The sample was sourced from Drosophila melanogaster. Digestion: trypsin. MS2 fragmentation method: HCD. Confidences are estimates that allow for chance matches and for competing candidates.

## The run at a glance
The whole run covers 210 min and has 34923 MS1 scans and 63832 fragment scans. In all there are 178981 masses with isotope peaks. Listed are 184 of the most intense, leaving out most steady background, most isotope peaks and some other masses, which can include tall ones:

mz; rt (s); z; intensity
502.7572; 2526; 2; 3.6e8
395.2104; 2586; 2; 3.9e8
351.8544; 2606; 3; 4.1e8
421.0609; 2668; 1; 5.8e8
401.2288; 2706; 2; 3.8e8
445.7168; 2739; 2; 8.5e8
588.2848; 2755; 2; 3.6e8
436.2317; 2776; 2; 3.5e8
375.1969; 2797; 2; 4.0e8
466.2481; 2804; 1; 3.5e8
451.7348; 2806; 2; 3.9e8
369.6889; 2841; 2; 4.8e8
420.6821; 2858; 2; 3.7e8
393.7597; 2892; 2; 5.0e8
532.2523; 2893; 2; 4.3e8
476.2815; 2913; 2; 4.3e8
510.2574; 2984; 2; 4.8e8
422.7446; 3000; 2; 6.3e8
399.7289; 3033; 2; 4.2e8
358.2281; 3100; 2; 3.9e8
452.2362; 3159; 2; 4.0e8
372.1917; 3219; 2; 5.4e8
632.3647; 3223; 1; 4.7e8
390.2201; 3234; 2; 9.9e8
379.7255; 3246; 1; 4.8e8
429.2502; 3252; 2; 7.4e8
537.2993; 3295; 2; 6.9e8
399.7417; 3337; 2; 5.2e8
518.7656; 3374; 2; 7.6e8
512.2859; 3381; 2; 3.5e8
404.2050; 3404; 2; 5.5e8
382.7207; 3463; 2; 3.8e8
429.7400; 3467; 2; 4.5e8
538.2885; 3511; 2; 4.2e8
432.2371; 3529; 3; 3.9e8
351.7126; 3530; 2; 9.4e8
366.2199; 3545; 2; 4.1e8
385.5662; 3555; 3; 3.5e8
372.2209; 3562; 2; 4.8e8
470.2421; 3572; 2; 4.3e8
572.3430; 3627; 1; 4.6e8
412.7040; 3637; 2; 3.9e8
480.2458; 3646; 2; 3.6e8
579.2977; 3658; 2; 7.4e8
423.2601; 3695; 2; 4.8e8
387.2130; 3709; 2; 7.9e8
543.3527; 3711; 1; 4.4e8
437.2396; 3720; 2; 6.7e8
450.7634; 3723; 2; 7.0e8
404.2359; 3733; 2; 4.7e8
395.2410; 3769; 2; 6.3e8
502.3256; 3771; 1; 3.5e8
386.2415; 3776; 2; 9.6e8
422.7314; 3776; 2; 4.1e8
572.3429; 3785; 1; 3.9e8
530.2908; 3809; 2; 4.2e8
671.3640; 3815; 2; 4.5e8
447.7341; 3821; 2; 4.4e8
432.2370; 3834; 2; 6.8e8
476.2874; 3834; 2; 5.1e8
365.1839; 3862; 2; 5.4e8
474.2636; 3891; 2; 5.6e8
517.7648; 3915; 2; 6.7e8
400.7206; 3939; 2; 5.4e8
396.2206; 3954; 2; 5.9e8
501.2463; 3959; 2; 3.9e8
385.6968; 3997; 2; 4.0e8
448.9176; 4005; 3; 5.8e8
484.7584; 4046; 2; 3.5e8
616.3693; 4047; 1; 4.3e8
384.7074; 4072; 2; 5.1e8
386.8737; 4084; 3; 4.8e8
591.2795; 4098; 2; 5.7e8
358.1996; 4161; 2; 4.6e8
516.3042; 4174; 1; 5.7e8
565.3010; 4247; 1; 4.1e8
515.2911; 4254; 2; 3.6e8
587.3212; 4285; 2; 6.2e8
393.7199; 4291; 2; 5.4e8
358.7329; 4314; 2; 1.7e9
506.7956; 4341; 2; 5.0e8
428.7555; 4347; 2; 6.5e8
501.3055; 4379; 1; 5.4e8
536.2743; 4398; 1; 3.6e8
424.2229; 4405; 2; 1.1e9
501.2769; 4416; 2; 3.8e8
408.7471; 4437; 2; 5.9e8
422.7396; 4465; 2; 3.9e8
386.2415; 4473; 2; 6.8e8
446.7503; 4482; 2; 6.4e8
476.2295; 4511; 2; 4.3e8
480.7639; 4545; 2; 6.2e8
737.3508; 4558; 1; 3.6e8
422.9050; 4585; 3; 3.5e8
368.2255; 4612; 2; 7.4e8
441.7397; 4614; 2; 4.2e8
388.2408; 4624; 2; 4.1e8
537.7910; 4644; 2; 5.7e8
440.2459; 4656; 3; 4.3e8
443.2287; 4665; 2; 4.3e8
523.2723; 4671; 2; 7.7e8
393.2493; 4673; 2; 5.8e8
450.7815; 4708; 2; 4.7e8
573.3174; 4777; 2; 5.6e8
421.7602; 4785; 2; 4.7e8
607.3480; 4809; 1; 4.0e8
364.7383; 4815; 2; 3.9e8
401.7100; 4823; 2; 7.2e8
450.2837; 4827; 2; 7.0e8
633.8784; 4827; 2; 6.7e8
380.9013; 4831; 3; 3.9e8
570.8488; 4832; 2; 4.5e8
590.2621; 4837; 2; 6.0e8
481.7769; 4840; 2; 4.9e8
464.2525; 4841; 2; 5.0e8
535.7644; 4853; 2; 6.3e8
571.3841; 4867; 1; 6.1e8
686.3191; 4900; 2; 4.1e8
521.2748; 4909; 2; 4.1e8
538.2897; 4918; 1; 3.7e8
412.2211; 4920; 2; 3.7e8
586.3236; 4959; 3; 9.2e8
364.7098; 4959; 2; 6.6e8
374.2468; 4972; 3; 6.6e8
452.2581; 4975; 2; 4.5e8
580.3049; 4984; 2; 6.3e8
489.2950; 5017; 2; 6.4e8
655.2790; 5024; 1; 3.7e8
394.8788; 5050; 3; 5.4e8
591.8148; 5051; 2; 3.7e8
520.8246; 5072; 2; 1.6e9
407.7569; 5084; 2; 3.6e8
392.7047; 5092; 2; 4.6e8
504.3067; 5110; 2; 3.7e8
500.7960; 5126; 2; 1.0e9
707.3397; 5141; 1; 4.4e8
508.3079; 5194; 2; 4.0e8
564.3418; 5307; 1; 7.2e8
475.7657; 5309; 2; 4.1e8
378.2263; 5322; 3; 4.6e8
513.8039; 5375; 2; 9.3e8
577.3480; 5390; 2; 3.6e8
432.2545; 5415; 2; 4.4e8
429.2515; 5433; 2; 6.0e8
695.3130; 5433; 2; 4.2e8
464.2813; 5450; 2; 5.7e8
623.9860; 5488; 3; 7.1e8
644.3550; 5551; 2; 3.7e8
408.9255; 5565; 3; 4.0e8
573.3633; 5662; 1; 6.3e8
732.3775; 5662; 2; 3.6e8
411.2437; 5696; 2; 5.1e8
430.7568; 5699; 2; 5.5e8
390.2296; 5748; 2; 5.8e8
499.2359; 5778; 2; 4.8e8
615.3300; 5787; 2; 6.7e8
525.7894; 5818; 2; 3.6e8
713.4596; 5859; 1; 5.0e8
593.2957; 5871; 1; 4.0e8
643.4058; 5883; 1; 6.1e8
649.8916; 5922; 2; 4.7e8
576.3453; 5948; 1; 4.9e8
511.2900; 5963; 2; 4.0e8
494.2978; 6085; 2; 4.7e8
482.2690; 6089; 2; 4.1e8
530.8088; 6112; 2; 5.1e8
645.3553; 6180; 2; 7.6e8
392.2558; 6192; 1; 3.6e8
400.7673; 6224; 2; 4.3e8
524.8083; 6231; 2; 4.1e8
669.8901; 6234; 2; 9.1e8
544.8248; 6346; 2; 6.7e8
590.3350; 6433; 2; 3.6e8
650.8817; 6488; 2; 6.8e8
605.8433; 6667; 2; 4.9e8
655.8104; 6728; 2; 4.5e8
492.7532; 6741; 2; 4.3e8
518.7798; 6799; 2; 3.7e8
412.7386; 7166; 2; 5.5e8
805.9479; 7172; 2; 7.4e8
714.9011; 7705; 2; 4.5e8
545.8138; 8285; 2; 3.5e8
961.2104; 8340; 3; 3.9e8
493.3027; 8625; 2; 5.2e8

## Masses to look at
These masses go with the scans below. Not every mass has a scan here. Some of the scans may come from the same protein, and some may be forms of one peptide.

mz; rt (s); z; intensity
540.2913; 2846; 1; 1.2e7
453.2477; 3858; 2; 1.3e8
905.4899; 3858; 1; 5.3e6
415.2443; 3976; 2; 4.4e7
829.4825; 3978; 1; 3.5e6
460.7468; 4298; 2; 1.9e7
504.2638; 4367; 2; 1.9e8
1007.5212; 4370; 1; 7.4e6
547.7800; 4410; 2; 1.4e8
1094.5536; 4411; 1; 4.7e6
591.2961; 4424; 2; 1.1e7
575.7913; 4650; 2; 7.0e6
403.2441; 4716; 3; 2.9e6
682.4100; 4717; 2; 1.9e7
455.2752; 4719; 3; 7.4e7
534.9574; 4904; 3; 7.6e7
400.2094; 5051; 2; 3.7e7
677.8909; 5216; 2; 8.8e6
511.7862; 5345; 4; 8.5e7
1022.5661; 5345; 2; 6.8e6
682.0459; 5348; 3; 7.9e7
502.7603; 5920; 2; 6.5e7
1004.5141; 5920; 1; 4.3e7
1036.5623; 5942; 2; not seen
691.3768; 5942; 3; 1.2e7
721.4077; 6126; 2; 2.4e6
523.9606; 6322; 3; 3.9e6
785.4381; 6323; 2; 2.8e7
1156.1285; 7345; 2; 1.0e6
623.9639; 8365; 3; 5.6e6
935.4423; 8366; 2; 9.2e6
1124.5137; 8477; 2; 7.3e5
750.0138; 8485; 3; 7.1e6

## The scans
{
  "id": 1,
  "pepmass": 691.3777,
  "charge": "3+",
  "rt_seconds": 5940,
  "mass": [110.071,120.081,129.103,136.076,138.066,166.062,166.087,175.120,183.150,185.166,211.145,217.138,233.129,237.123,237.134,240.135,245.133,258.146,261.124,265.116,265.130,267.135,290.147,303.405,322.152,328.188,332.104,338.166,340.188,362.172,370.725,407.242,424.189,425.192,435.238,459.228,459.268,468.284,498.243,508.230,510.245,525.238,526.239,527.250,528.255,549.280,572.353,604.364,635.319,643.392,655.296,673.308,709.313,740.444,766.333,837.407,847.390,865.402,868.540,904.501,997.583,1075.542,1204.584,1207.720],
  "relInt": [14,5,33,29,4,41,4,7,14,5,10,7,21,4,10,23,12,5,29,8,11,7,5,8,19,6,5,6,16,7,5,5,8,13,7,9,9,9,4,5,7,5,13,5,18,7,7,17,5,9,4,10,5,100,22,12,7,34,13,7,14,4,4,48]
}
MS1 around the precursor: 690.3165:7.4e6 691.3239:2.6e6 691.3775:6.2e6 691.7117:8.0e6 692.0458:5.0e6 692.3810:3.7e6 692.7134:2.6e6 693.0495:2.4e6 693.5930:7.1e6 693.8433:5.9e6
Proposed sequence: (+27.99)-HVGLNC(+57.02)GVPIEKPALGINR (0.90)
Protein: HL08109p (Acaa, Q9VL70)
Identified fragments:
ion	m/z
y7	740.444
y11	1207.720
b1	166.062
b8	865.402
int EK-H2O	240.135
b7	766.333
b3	322.152
y11²⁺	604.364
int PIE	340.188
y9	997.583
int PI-CO	183.150
H immonium	110.071
y8	868.540
a8	837.407
b2	265.130
a2	237.134
int PI	211.145
y6	643.392
y4	459.268
int PIEK	468.284
b5	549.280
y1	175.120
y17²⁺	904.501
b4	435.238
y5	572.353
b8-H2O	847.390
int NC(+57.02)G	332.104
a4	407.242
y7²⁺	370.725
b6	709.313
int EK	258.146
b10	1075.542
a1	138.066
b11	1204.584

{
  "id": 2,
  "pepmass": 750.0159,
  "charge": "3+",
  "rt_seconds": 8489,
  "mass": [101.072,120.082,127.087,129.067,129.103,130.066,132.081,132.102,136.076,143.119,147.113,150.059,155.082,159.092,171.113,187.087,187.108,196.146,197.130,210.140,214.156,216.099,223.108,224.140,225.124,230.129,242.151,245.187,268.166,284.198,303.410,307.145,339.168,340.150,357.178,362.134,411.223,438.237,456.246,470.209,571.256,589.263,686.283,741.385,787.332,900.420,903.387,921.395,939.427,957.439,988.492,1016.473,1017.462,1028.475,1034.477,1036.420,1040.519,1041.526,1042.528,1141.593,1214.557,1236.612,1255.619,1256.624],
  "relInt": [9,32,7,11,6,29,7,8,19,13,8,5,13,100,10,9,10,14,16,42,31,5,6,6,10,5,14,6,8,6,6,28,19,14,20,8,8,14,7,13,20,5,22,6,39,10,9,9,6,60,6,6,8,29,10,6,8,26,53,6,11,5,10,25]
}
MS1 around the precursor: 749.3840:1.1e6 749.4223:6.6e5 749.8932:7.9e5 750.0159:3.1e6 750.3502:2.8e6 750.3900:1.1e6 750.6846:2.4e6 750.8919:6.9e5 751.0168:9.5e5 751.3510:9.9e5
Proposed sequence: GASYNLEDALWAGLTDTYC(+57.02)K (0.99)
Protein: HL08109p (Acaa, Q9VL70)
Identified fragments:
ion	m/z
W immonium	159.092
y8	957.439
y6	787.332
y9	1028.475
y2	307.145
y5	686.283
y4	571.256
int NLE	357.178
int NLE-H2O	339.168
Y immonium	136.076
int AGL	242.151
int GL-CO	143.119
y3	470.209
b2	129.067
y10	1214.557
b10	1034.477
int GL	171.113
y7	900.420
a2	101.072
b9	921.395
b9-H2O	903.387
y1	147.113
b10-NH3	1017.462
y1-H2O	129.103
b10-H2O	1016.473
y8-H2O	939.427
b3	216.099
b6-NH3	589.263

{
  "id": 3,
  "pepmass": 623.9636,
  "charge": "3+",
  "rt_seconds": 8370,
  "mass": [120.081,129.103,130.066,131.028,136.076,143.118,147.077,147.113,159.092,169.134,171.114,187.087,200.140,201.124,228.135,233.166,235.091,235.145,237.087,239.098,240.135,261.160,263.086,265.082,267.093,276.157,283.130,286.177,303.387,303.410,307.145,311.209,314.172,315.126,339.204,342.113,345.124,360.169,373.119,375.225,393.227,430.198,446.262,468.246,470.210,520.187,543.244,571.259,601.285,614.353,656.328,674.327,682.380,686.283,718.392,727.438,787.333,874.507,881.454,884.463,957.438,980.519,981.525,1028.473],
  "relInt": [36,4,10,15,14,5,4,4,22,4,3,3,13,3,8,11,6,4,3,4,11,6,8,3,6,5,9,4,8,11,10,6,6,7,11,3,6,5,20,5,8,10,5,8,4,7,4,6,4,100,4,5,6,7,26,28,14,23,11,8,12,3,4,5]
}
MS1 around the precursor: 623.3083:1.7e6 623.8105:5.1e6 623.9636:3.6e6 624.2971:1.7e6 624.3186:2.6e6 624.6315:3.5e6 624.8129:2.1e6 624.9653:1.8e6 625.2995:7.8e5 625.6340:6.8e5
Against scan 2, this peptide measures about 378.16 Da lighter. The peaks in common include that scan's y1, y2, y3, y4, y5, y6, y8 and y9. Shifted by that mass: that scan's b9 to 543.244 (b5 here), b10 to 656.328 (b6 here).
Proposed sequence: NLEDALWAGLTDTYC(+57.02)K (0.99)
Protein: HL08109p (Acaa, Q9VL70)
Identified fragments:
ion	m/z
W immonium	159.092
y6	787.333
Y immonium	136.076
a2	200.140
y8	957.438
y2	307.145
b2	228.135
y5	686.283
y4	571.259
y9	1028.473
b6	656.328
y3	470.210
y1	147.113
y1-H2O	129.103
b5	543.244

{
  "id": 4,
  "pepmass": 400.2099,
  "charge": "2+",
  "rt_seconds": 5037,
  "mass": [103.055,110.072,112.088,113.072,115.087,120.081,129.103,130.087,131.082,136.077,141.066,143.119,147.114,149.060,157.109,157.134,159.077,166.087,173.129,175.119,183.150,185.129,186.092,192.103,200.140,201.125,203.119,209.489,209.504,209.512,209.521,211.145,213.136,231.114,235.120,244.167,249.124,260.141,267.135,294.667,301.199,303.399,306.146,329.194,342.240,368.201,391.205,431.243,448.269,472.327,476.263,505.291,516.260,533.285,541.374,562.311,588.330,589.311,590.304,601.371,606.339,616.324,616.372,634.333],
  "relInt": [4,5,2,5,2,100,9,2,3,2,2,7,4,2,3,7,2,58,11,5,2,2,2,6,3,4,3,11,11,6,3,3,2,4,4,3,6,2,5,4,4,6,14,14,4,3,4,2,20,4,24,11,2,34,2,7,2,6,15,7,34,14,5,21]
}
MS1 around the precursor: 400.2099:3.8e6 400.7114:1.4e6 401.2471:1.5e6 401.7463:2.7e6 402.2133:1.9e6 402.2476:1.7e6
Proposed sequence: RTAFGTF (0.90)
Protein: HL08109p (Acaa, Q9VL70)
Identified fragments:
ion	m/z
F immonium	120.081
y1	166.087
b5	533.285
a6	606.339
b4	476.263
b6	634.333
a4	448.269
y3-H2O	306.146
b3	329.194
b6-H2O	616.324
a5	505.291
y2-H2O	249.124
y2	267.135
a3	301.199
prec-H2O²⁺	391.205
int GT-CO	131.082
b5-NH3	516.260
int GT	159.077
int GT-H2O	141.066
R-NH3 immonium	112.088

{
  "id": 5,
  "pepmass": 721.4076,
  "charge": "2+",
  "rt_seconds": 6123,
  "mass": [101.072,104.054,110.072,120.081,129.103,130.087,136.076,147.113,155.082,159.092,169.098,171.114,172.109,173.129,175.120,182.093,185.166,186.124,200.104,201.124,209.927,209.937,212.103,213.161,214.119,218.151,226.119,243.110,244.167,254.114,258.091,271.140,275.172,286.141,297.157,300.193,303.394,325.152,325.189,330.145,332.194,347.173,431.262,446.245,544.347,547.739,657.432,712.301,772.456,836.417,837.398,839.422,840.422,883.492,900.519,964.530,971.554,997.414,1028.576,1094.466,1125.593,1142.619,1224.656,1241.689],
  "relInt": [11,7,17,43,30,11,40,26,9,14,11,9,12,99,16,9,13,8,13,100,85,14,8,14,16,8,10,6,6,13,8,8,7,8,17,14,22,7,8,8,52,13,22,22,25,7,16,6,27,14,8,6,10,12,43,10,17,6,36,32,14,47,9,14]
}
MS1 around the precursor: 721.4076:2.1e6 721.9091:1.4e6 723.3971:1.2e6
Proposed sequence: SIVNGAQDILVGGAK (0.99)
Protein: HL08109p (Acaa, Q9VL70)
Identified fragments:
ion	m/z
b2	201.124
a2	173.129
y4	332.194
y12	1142.619
y9	900.519
y11	1028.576
y1-H2O	129.103
y8	772.456
y1	147.113
y6	544.347
y5	431.262
y10	971.554
int VN	214.119
y7	657.432
y13	1241.689
y12-NH3	1125.593
int IV	213.161
b3	300.193
int AQ	200.104
int IV-CO	185.166
y9-NH3	883.492
int AQ-CO	172.109
y1-NH3	130.087
Q immonium	101.072
b13	1224.656
int VN-CO	186.124
y2	218.151
int VNG	271.140
y3	275.172
int NGA	243.110

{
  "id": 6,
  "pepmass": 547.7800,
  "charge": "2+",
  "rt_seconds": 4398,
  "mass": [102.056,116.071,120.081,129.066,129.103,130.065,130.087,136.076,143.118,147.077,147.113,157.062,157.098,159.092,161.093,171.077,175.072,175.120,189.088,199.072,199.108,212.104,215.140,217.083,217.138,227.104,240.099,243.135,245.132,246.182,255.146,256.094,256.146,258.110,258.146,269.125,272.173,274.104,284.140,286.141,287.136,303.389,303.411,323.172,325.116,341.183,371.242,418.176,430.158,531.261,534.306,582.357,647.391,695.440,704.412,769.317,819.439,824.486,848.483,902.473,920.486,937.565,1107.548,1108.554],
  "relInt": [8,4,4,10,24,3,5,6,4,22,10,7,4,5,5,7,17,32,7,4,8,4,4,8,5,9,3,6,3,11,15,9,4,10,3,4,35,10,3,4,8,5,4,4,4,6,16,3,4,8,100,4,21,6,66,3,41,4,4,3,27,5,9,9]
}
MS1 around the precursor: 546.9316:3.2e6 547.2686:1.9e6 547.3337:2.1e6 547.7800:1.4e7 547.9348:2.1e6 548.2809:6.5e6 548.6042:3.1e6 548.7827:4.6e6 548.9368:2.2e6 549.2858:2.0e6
Proposed sequence: SSTDGIYVPR (0.99)
Protein: HL08109p (Acaa, Q9VL70)
Identified fragments:
ion	m/z
y4	534.306
y6	704.412
y7	819.439
y2	272.173
y1	175.120
y8	920.486
a2	147.077
y5	647.391
b2	175.072
y3	371.242
y2-NH3	255.146
b3-H2O	258.110
int TDG	274.104
int TDG-H2O	256.094
int TD	217.083
int ST-H2O	171.077
int ST	189.088
b2-H2O	157.062
Y immonium	136.076
int ST-CO	161.093
int DGI	286.141
int TD-H2O	199.072
b5-H2O	430.158
y8-H2O	902.473

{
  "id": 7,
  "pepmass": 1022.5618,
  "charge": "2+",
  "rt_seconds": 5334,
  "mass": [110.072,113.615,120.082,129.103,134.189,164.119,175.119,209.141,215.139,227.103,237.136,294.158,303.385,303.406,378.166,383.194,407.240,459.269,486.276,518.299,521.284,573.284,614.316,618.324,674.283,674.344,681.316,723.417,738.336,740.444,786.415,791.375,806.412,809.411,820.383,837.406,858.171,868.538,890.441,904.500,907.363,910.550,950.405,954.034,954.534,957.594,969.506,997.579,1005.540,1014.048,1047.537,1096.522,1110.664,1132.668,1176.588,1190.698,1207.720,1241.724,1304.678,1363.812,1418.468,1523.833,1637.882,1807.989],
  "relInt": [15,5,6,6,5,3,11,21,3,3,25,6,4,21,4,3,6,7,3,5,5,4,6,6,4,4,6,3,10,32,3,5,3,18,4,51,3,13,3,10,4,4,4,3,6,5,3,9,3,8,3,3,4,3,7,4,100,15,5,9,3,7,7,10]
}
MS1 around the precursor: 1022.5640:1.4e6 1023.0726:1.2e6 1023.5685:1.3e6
Compared with scan 1, this peptide measures about 28.00 Da lighter. The peaks in common include scan 1's y1, y4, y7, y8, y9, y11 and y17²⁺. Moved by the same mass: that scan's b3 to 294.158, b4 to 407.240, b5 to 521.284, b6 to 681.316, b7 to 738.336.
Proposed sequence: HVGLNC(+57.02)GVPIEKPALGINR (0.99)
Protein: HL08109p (Acaa, Q9VL70)
Identified fragments:
ion	m/z
y11	1207.720
b8	837.406
y7	740.444
b2	237.136
a2	209.141
a8	809.411
H immonium	110.072
y8	868.538
y1	175.119
b7	738.336
y17	1807.989
y17²⁺	904.500
y13	1363.812
y9	997.579
prec-NH3²⁺	1014.048
y15	1637.882
b11	1176.588
y4	459.269
y14	1523.833
b3	294.158
b4	407.240
y18²⁺ 13C	954.534
b6	681.316
b12	1304.678
b5	521.284
b8-NH3	820.383
y10	1110.664
y11-NH3	1190.698
y18²⁺	954.034
y7-NH3	723.417
b10	1047.537

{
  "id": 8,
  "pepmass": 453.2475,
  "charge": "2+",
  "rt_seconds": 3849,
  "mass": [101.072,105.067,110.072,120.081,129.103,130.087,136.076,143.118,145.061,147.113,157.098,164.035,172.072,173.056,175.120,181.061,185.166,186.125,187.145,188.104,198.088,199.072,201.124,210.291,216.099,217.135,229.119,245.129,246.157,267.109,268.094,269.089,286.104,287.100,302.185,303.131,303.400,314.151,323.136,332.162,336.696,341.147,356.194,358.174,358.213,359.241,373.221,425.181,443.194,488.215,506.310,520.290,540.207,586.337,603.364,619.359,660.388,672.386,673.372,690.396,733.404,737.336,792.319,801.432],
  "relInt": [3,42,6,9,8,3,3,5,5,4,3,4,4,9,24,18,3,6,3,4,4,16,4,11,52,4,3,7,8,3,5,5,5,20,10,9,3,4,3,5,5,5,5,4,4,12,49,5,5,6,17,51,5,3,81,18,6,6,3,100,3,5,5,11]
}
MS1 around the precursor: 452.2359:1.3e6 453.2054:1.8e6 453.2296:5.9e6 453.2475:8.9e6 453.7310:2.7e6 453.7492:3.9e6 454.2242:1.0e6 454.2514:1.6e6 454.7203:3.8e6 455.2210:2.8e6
Proposed sequence: SQSPFIAR (0.99)
Protein: HL08109p (Acaa, Q9VL70)
Identified fragments:
ion	m/z
y6	690.396
y5	603.364
b2	216.099
y1	175.120
y4	506.310
b2-NH3	199.072
y3	359.241
y7-NH3	801.432
y5²⁺	302.185
F immonium	120.081
b3	303.131
y2	246.157
int PF	245.129
y6-H2O	672.386
int SPF	332.162
b3-NH3	286.104
y6-H2O²⁺	336.696
int PF-CO	217.135
b2-H2O	198.088
int PFI	358.213
int SPF-H2O	314.151
a2	188.104
y6-NH3	673.372
y5-NH3	586.337
Q immonium	101.072

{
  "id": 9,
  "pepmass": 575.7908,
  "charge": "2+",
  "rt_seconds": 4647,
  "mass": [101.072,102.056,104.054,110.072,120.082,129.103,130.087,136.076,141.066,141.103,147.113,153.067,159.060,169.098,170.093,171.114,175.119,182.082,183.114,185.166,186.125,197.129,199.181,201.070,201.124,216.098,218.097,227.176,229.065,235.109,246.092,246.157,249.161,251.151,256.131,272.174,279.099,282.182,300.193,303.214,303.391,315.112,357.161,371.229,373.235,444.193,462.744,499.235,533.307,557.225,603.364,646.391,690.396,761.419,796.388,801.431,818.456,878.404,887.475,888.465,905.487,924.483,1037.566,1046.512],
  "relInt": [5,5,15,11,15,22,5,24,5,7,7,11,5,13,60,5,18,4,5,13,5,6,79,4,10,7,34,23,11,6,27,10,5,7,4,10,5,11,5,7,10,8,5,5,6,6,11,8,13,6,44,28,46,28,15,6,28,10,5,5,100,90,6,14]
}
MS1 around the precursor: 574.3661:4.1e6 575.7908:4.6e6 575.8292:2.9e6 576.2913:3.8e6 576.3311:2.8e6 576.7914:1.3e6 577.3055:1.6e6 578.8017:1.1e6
Against scan 8, the neutral mass is about 245.09 Da heavier. Recurring here: scan 8's y1, y2, y5 and y6.
Proposed sequence: NMSQSPFIAR (0.99)
Protein: HL08109p (Acaa, Q9VL70)
Identified fragments:
ion	m/z
y8	905.487
y6	690.396
y5	603.364
a2	218.097
y7	818.456
b2	246.092
y1	175.119
F immonium	120.082
M immonium	104.054
b2-NH3	229.065
y2	246.157
b3-H2O	315.112
y7-NH3	801.431
y8-NH3	888.465
y8-H2O	887.475
Q immonium	101.072

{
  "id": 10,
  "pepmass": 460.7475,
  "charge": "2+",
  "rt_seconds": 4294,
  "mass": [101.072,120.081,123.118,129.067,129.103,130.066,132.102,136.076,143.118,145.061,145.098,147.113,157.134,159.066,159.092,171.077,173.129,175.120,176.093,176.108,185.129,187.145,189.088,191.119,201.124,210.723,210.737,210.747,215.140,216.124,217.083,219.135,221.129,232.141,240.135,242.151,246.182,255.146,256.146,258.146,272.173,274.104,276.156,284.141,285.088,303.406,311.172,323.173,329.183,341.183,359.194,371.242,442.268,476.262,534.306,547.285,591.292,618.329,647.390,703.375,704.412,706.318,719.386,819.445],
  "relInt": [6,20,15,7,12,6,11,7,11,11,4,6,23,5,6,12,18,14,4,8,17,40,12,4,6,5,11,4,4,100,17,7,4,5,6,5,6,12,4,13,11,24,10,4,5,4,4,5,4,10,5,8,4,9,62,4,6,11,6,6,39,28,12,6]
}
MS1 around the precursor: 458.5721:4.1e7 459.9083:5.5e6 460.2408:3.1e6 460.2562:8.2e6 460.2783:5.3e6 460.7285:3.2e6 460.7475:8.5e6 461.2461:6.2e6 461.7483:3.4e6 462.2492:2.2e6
Relative to scan 6, the neutral mass is about 174.06 Da lighter. Recurring here: that scan's y1, y2, y3, y4, y5, y6 and y7.
Proposed sequence: TDGIYVPR (0.99)
Protein: HL08109p (Acaa, Q9VL70)
Identified fragments:
ion	m/z
y4	534.306
y6	704.412
b3	274.104
b2	217.083
y1	175.120
y2-NH3	255.146
a2	189.088
y2	272.173
y3	371.242
Y immonium	136.076
y7	819.445
y5	647.390

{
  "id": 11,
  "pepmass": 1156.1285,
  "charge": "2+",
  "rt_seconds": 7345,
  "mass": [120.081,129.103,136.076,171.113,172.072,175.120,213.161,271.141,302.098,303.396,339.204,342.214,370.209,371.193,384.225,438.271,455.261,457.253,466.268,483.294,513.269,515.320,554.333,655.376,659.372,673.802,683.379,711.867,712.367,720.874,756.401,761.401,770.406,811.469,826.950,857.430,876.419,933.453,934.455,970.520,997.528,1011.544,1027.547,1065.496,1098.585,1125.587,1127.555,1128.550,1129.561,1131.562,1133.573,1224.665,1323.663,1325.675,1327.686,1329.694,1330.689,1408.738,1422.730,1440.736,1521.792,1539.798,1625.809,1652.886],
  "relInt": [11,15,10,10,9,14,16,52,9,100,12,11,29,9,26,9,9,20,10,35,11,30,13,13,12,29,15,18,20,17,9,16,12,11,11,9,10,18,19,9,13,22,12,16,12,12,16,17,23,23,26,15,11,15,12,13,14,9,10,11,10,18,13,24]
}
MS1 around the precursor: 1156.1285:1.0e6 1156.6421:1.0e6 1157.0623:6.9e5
Proposed sequence: AALDAAGLKGEQVDTVIVGNVIAS (0.90)
Protein: HL08109p (Acaa, Q9VL70)
Identified fragments:
ion	m/z
int VGN	271.141
int VGNV	370.209
int IVGN	384.225
b17	1652.886
b21²⁺	1011.544
b15-NH3²⁺	712.367
b15-H2O²⁺	711.867
b16	1539.798
b15²⁺	720.874
b16-H2O²⁺	761.401
b13	1224.665
b8	683.379
b11	997.528
a8	655.376
b12	1125.587
y7	659.372
b16²⁺	770.406
b6	513.269
b15	1440.736
b17²⁺	826.950
b9	811.469
b15-H2O	1422.730
b16-H2O	1521.792
b4	371.193

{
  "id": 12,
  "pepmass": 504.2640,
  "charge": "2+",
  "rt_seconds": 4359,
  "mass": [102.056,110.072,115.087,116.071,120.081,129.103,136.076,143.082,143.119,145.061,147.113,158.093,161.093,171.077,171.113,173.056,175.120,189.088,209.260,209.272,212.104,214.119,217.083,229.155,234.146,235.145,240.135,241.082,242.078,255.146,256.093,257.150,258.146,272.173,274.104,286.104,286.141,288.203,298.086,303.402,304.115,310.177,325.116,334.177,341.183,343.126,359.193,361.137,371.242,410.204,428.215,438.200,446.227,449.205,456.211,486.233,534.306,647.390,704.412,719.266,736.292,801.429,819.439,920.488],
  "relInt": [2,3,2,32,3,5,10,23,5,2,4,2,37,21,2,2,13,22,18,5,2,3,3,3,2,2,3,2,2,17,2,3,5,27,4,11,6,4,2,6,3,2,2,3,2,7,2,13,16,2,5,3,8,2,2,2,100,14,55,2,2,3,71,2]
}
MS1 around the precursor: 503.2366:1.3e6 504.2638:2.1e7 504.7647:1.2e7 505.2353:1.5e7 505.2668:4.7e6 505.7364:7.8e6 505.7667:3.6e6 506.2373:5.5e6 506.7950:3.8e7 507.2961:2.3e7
Compared with scan 6, the neutral mass is about 87.03 Da lighter. Shared peaks include that scan's y1, y2, y3, y4, y5, y6, y7 and y8.
Proposed sequence: STDGIYVPR (0.99)
Protein: HL08109p (Acaa, Q9VL70)
Identified fragments:
ion	m/z
y4	534.306
y7	819.439
y6	704.412
a2	161.093
y2	272.173
b2	189.088
b2-H2O	171.077
y2-NH3	255.146
y3	371.242
y5	647.390
y1	175.120
b4	361.137
b3-H2O	286.104
Y immonium	136.076
b4-H2O	343.126
int DGI	286.141
int GI-CO	143.119
int TDG	274.104
int TD	217.083
int GIY	334.177
y7-H2O	801.429
b3	304.115
int GI	171.113
int TDG-H2O	256.093
y8	920.488
b5-H2O	456.211
y1-NH3	158.093
int DG-CO	145.061
int DGIY	449.205
int DG	173.056

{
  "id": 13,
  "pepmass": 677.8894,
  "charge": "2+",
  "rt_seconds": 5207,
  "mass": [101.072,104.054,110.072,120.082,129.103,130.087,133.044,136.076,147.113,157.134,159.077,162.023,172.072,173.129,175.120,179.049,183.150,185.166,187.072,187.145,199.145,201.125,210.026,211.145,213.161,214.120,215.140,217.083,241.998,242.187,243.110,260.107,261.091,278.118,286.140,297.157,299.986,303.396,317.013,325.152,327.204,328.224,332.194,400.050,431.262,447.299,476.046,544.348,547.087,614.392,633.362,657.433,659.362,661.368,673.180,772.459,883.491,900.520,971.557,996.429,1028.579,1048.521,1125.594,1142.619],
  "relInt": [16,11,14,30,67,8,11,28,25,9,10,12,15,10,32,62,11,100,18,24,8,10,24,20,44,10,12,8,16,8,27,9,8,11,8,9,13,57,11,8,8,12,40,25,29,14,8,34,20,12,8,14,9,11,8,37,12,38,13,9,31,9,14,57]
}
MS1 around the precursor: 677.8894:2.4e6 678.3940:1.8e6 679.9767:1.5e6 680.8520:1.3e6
Compared with scan 5, the neutral mass is about 87.04 Da lighter. Recurring here: scan 5's y5, y6, y7, y8, y9, y10, y11 and y12. Shifted by that mass: scan 5's b3 to 213.161 (b2 here).
Proposed sequence: IVNGAQDILVGGAK (0.99)
Protein: HL08109p (Acaa, Q9VL70)
Identified fragments:
ion	m/z
a2	185.166
y1-H2O	129.103
y12	1142.619
b2	213.161
y4	332.194
y9	900.520
y8	772.459
y6	544.348
y11	1028.579
y5	431.262
int NGA	243.110
y1	147.113
Q immonium	101.072
y7	657.433
y12-NH3	1125.594
y10	971.557
y9-NH3	883.491
y2-NH3	201.125
int VGG	214.120
b3	327.204
y1-NH3	130.087

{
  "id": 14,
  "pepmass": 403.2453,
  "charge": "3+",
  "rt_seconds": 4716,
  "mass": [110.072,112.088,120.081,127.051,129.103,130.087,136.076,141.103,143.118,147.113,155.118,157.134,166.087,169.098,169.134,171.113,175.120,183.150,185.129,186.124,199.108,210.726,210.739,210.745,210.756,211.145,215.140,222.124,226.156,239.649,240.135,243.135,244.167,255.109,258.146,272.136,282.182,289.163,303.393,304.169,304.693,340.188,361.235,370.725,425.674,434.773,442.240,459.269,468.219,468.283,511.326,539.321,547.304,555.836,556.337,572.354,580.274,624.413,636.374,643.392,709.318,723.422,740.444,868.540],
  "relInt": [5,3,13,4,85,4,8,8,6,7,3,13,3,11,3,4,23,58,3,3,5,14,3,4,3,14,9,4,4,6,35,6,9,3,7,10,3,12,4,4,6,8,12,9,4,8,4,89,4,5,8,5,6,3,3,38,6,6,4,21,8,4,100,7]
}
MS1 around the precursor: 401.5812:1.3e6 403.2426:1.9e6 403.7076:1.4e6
Against scan 7, the neutral mass is about 836.39 Da lighter. The peaks in common include scan 7's y1, y4, y7 and y8. Shifted by that mass: that scan's b10 to 211.145 (b2 here), b11 to 340.188 (b3 here), b12 to 468.283 (b4 here).
Proposed sequence: PIEKPALGINR (0.99)
Protein: HL08109p (Acaa, Q9VL70)
Identified fragments:
ion	m/z
y7	740.444
y4	459.269
a2	183.150
y5	572.354
int EK-H2O	240.135
y1	175.120
y6	643.392
b2	211.145
int AL-CO	157.134
y2	289.163
int PA	169.098
y2-NH3	272.136
y7²⁺	370.725
int IE-CO	215.140
b3	340.188
int PA-CO	141.103
y8²⁺	434.773
y8	868.540
int EK	258.146
int LG-CO	143.118
int IE	243.135
b4	468.283
y4-NH3	442.240
int LG	171.113
int KP	226.156
b6	636.374
y7-NH3	723.422
int AL	185.129
R-NH3 immonium	112.088
y10²⁺ 13C	556.337
int PAL	282.182
y10²⁺	555.836

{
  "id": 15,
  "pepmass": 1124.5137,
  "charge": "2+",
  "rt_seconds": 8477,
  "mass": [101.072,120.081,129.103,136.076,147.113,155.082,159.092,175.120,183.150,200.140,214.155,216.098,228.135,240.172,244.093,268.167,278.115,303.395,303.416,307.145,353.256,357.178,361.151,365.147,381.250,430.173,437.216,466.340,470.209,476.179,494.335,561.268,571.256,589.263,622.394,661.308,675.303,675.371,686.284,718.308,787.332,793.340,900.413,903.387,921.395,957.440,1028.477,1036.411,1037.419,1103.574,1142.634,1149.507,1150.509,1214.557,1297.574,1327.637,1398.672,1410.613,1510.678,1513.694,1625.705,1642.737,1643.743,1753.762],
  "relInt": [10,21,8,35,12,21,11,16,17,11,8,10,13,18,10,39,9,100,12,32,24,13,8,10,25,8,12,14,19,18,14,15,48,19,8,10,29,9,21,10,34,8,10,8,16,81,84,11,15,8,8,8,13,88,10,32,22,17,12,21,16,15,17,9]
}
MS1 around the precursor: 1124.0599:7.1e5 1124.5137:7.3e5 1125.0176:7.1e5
Same neutral mass as scan 2, at another charge and at about the same time. Shared peaks include that scan's y3, y4, y5, y6, y7, y8, y9 and y10.
Proposed sequence: GASYNLEDALWAGLTDTYC(+57.02)K (0.90)
Protein: HL08109p (Acaa, Q9VL70)
Identified fragments:
ion	m/z
y10	1214.557
y9	1028.477
y8	957.440
y4	571.256
Y immonium	136.076
y6	787.332
y11	1327.637
y2	307.145
y12	1398.672
y5	686.284
y13	1513.694
b6-NH3	589.263
y3	470.209
b5-NH3	476.179
y14 13C	1643.743
y14-NH3	1625.705
b9	921.395
y14	1642.737
int NLE	357.178
int NL	228.135
y1	147.113
int NL-CO	200.140
W immonium	159.092
b7-NH3	718.308
int SYN	365.147
b3	216.098
a2	101.072
y7	900.413
int YN	278.115
b4-H2O	361.151
b9-H2O	903.387
y1-H2O	129.103

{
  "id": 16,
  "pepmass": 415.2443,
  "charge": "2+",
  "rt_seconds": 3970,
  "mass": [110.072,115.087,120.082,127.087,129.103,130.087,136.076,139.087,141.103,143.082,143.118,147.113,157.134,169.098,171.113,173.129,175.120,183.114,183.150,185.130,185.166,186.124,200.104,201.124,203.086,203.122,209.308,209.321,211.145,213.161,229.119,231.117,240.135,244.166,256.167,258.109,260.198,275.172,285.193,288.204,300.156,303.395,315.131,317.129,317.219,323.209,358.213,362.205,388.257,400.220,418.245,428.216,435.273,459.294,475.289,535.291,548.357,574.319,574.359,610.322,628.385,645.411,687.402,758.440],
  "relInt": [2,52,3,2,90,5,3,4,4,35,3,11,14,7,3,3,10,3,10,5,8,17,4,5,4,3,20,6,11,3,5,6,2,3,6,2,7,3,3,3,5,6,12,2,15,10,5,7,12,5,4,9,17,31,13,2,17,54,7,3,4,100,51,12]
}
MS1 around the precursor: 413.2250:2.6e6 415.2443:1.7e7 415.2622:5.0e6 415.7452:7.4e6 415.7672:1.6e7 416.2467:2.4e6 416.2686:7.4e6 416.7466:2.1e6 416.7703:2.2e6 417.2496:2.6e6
Proposed sequence: AALDAAGLK (0.99)
Protein: HL08109p (Acaa, Q9VL70)
Identified fragments:
ion	m/z
y1-H2O	129.103
y6	574.319
a2	115.087
y7	687.402
b2	143.082
y5	459.294
y3	317.219
y8	758.440
y4	388.257
int DAAG	315.131
y1	147.113
y2	260.198
b3	256.167
y1-NH3	130.087
int ALD	300.156
int AAG	200.104
int DAA	258.109

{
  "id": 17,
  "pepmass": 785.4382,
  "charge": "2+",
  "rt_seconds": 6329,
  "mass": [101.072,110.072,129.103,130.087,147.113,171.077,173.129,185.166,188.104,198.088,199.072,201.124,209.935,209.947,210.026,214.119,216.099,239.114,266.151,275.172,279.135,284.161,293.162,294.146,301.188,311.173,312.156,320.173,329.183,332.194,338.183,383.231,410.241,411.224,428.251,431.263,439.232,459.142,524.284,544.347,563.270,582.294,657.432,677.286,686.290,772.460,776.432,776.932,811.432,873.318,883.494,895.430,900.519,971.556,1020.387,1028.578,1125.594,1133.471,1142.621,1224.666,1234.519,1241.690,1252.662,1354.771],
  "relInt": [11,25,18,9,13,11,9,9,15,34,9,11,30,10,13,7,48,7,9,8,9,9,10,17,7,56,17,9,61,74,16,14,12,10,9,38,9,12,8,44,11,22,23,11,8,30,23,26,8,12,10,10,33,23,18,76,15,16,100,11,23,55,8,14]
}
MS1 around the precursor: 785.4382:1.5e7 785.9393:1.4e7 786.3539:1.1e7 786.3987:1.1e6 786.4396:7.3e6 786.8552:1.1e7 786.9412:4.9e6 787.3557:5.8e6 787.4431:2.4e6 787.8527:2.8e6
Compared with scan 5, this peptide measures about 128.06 Da heavier. The peaks in common include scan 5's y6, y7, y8, y9, y10, y11, y12 and y13. Shifted by that mass: that scan's b2 to 329.183 (b3 here), b3 to 428.251 (b4 here).
Proposed sequence: QSIVNGAQDILVGGAK (0.99)
Protein: HL08109p (Acaa, Q9VL70)
Identified fragments:
ion	m/z
y12	1142.621
y11	1028.578
y4	332.194
b3	329.183
b3-H2O	311.173
y13	1241.690
b2	216.099
y6	544.347
y5	431.263
b2-H2O	198.088
y9	900.519
y8	772.460
prec-H2O²⁺ 13C	776.932
prec-H2O²⁺	776.432
y10	971.556
y7	657.432
b6-NH3	582.294
y1-H2O	129.103
b3-NH3	312.156
a2	188.104
y12-NH3	1125.594
y14	1354.771
y1	147.113
b4-H2O	410.241
y2-NH3	201.124
y13-NH3	1224.666
a1	101.072
b4-NH3	411.224
y9-NH3	883.494
b9-H2O	895.430
b4	428.251
b2-NH3	199.072
y1-NH3	130.087
y3	275.172
b5-H2O	524.284
a3	301.188
int VN	214.119

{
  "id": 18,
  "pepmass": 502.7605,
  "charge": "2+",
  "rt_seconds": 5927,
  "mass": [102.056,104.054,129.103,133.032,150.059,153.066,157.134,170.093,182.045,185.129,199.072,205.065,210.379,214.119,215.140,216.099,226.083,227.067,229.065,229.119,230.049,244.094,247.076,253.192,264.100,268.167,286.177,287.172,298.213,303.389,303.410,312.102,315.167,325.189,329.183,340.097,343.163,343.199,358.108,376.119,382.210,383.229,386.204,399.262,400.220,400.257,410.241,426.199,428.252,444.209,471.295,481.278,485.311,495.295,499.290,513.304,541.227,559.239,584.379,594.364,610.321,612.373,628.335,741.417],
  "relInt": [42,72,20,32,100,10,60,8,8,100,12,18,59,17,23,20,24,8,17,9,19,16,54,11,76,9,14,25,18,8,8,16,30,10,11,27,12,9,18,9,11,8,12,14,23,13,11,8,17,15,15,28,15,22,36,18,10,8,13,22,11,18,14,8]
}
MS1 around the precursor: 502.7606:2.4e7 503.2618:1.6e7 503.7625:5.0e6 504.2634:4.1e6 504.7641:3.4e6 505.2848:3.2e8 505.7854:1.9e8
Proposed sequence: IALTGGVENM (0.99)
Protein: HL08109p (Acaa, Q9VL70)
Identified fragments:
ion	m/z
y1	150.059
b2	185.129
y2	264.100
M immonium	104.054
a2	157.134
y2-NH3	247.076
E immonium	102.056
int TGGV	315.167
int EN-H2O	226.083
int LT	215.140
b6-H2O	495.295
b7-H2O	594.364
int TGG	216.099
b3	298.213
b6	513.304
b7	612.373
int GGV	214.119
int EN	244.094
a6	485.311
b4	399.262
int ALT	286.177
a7	584.379
int VEN	343.163
int LTGG	329.183
y3-NH3	376.119
int VE	229.119
int ALTG	343.199
int ALT-H2O	268.167
b8	741.417

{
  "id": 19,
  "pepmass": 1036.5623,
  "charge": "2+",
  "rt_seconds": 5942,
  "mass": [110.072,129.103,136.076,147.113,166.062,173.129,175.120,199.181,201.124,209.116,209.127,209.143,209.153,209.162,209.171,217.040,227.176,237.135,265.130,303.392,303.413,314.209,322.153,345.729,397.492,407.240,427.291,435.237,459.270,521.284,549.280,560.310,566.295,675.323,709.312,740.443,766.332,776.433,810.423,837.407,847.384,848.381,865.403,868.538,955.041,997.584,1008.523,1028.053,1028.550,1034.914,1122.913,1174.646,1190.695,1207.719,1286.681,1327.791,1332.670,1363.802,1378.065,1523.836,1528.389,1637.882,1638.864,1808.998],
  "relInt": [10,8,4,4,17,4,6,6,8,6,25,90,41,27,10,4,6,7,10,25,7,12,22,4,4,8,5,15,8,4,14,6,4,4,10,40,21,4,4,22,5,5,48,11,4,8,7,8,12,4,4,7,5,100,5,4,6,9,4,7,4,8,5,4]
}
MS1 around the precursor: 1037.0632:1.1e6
Same neutral mass as scan 1, at another charge and at about the same time. The peaks in common include scan 1's b7, b8, y1, y4, y7, y8, y9 and y11.
Proposed sequence: (+27.99)-HVGLNC(+57.02)GVPIEKPALGINR (0.90)
Protein: HL08109p (Acaa, Q9VL70)
Identified fragments:
ion	m/z
y11	1207.719
b8	865.403
y7	740.443
b3	322.153
a8	837.407
b7	766.332
b1	166.062
b4	435.237
b5	549.280
prec-NH3²⁺ 13C	1028.550
y8	868.538
b2	265.130
H immonium	110.072
b6	709.312
y13	1363.802
a4	407.240
y4	459.270
y9	997.584
prec-NH3²⁺	1028.053
y15	1637.882
y14	1523.836
a2	237.135
b12	1332.670
y1	175.120
b8-NH3	848.381
b8-H2O	847.384
y11-NH3	1190.695
a5	521.284

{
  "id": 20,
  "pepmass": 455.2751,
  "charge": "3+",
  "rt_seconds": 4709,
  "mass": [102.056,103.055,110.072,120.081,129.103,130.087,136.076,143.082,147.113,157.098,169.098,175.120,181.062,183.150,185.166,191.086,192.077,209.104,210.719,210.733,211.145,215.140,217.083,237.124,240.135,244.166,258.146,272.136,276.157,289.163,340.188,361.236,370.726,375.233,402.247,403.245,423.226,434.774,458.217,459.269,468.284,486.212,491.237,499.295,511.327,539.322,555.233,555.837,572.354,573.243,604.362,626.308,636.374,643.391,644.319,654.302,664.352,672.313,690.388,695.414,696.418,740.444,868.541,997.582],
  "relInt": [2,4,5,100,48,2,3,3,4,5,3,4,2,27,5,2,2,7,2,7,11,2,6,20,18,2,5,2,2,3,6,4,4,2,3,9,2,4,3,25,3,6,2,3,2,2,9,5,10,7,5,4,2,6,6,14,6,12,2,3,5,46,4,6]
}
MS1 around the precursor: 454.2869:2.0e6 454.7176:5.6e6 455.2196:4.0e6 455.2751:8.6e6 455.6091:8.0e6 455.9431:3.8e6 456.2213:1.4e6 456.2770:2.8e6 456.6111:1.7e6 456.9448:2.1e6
Relative to scan 14, the neutral mass is about 156.09 Da heavier. Recurring here: scan 14's y4, y5, y6, y7, y7²⁺, y8, y8²⁺ and y10²⁺.
Proposed sequence: GVPIEKPALGINR (0.99)
Protein: HL08109p (Acaa, Q9VL70)
Identified fragments:
ion	m/z
a2	129.103
y7	740.444
y4	459.269
y5	572.354
y11³⁺	403.245
y9	997.582
y6	643.391
int PIE	340.188
y10²⁺	555.837
b2	157.098
y11²⁺	604.362
y8	868.541
y7²⁺	370.726
y8²⁺	434.774
y1	175.120
y3	402.247
y9²⁺	499.295
int PIEK	468.284
y2	289.163
y2-NH3	272.136
int PIEKPA	636.374
E immonium	102.056

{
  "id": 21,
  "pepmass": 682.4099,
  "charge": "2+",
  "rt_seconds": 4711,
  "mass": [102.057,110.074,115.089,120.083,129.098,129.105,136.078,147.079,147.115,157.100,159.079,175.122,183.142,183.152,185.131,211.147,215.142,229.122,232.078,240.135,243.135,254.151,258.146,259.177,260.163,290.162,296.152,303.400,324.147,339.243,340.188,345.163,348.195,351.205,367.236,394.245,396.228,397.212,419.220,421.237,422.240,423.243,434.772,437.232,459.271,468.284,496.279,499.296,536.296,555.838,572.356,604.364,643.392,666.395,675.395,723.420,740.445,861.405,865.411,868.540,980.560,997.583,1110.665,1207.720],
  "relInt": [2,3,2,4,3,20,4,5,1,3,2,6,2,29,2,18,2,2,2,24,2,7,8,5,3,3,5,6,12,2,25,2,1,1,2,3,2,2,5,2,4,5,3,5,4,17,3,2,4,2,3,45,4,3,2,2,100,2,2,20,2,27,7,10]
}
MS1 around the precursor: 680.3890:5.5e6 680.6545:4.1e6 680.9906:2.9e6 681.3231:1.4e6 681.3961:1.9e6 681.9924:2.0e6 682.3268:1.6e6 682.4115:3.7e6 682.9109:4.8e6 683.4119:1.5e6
Same neutral mass as scan 20, in a different charge state and at about the same time. The peaks in common include scan 20's y6, y7, y8, y8²⁺, y9, y9²⁺, y10²⁺ and y11²⁺.
Proposed sequence: GVPIEKPALGINR (0.99)
Protein: HL08109p (Acaa, Q9VL70)
Identified fragments:
ion	m/z
y7	740.445
y11²⁺	604.364
int PI-CO	183.152
y9	997.583
int PIE	340.188
int EK-H2O	240.135
y8	868.540
a2	129.105
int PI	211.147
a5	468.284
y11	1207.720
int EK	258.146
b3	254.151
y10	1110.665
y1	175.122
y4	459.271
y6	643.392
b5	496.279
b2	157.100
y5	572.356
y8²⁺	434.772
int IE	243.135
b4	367.236
y9²⁺	499.296
int AL	185.131
int IE-CO	215.142
y7-NH3	723.420
y9-NH3	980.560
a4	339.243
y10²⁺	555.838

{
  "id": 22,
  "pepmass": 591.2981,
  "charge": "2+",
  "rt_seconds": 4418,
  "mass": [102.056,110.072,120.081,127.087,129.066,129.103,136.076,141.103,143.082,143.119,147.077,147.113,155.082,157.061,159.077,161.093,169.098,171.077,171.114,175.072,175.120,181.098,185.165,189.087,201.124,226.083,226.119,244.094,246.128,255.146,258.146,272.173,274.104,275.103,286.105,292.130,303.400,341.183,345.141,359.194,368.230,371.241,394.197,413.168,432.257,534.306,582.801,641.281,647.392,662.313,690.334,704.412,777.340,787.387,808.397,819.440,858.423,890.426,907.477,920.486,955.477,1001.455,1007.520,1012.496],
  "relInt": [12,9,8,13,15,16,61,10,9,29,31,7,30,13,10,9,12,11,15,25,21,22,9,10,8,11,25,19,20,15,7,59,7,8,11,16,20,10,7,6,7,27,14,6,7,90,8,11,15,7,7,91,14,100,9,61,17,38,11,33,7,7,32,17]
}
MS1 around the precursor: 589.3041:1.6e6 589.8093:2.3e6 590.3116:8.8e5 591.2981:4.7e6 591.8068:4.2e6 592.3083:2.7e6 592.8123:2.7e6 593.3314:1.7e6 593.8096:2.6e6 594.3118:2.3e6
Compared with scan 6, the neutral mass is about 87.04 Da heavier. The peaks in common include that scan's y1, y2, y3, y4, y5, y6, y7 and y8.
Proposed sequence: SSSTDGIYVPR (0.99)
Protein: HL08109p (Acaa, Q9VL70)
Identified fragments:
ion	m/z
y6	704.412
y4	534.306
y7	819.440
Y immonium	136.076
y2	272.173
y8	920.486
y9	1007.520
a2	147.077
int GI-CO	143.119
y3	371.241
b2	175.072
y1	175.120
b3-H2O	244.094
int GI	171.114
y2-NH3	255.146
y5	647.392
b2-H2O	157.061
int ST-H2O	171.077
int ST	189.087
int ST-CO	161.093
b4-H2O	345.141
int TDG	274.104

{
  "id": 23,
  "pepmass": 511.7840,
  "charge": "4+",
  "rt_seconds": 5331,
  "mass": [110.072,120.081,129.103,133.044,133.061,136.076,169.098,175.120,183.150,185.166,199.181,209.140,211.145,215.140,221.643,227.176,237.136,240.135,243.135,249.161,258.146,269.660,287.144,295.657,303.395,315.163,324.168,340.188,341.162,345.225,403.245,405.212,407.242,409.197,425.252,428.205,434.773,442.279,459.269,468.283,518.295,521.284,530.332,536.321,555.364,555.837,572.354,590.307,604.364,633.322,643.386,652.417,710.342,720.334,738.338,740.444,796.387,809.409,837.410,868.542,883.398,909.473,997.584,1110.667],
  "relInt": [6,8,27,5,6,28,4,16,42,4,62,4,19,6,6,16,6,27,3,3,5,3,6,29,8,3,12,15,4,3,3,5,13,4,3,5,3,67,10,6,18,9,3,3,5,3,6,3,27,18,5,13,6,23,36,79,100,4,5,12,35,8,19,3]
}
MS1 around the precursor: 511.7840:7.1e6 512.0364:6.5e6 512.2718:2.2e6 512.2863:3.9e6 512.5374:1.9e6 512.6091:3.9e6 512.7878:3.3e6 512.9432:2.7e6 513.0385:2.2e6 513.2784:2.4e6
The same neutral mass as scan 7, in a different charge state and at about the same time. Shared peaks include scan 7's b7, b8, y1, y4, y7, y8, y9 and y10.
Proposed sequence: HVGLNC(+57.02)GVPIEKPALGINR (0.99)
Protein: HL08109p (Acaa, Q9VL70)
Identified fragments:
ion	m/z
y7	740.444
b7	738.338
y11²⁺	604.364
b7-H2O	720.334
y9	997.584
y1	175.120
int PIE	340.188
b4	407.242
y8	868.542
y4	459.269
b5	521.284
b2	237.136
H immonium	110.072
int PIEK	468.283
a7	710.342
y5	572.354
b8	837.410
y6	643.386
C(cam) immonium	133.044
a2	209.140
b6²⁺	341.162
a8	809.409
y10	1110.667
y8²⁺	434.773
y10²⁺	555.837
y11³⁺	403.245

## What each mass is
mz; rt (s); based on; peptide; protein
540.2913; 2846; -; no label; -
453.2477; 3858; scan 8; SQSPFIAR; Acaa
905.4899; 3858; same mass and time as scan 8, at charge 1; SQSPFIAR; Acaa
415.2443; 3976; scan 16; AALDAAGLK; Acaa
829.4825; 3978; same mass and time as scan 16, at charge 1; AALDAAGLK; Acaa
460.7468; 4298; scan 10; TDGIYVPR; Acaa
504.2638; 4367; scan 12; STDGIYVPR; Acaa
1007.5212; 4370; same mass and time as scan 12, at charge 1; STDGIYVPR; Acaa
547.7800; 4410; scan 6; SSTDGIYVPR; Acaa
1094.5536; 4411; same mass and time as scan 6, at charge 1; SSTDGIYVPR; Acaa
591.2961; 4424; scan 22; SSSTDGIYVPR; Acaa
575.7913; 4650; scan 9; NMSQSPFIAR; Acaa
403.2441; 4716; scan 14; PIEKPALGINR; Acaa
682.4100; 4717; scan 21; GVPIEKPALGINR; Acaa
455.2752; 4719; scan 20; GVPIEKPALGINR; Acaa
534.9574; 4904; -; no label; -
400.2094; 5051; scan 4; RTAFGTF; Acaa
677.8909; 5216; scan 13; IVNGAQDILVGGAK; Acaa
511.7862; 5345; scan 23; HVGLNC(+57.02)GVPIEKPALGINR; Acaa
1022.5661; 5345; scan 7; HVGLNC(+57.02)GVPIEKPALGINR; Acaa
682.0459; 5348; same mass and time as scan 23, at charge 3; HVGLNC(+57.02)GVPIEKPALGINR; Acaa
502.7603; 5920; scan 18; IALTGGVENM; Acaa
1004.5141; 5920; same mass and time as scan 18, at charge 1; IALTGGVENM; Acaa
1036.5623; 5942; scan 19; (+27.99)-HVGLNC(+57.02)GVPIEKPALGINR; Acaa
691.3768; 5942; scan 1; (+27.99)-HVGLNC(+57.02)GVPIEKPALGINR; Acaa
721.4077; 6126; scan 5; SIVNGAQDILVGGAK; Acaa
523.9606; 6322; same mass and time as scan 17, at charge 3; QSIVNGAQDILVGGAK; Acaa
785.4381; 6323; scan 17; QSIVNGAQDILVGGAK; Acaa
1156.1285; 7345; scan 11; AALDAAGLKGEQVDTVIVGNVIAS; Acaa
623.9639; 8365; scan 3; NLEDALWAGLTDTYC(+57.02)K; Acaa
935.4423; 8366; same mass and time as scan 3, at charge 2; NLEDALWAGLTDTYC(+57.02)K; Acaa
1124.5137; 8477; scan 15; GASYNLEDALWAGLTDTYC(+57.02)K; Acaa
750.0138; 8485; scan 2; GASYNLEDALWAGLTDTYC(+57.02)K; Acaa

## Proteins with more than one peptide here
- Scans 1, 2, 3, 4, 5, 6, 7, 8, 9, 10, 11, 12, 13, 14, 15, 16, 17, 18, 19, 20, 21, 22 and 23: 18 peptides of HL08109p (Acaa, Q9VL70). These scans cover residues 15-21, 40-92, 99-132 and 141-160 of its 398 residues.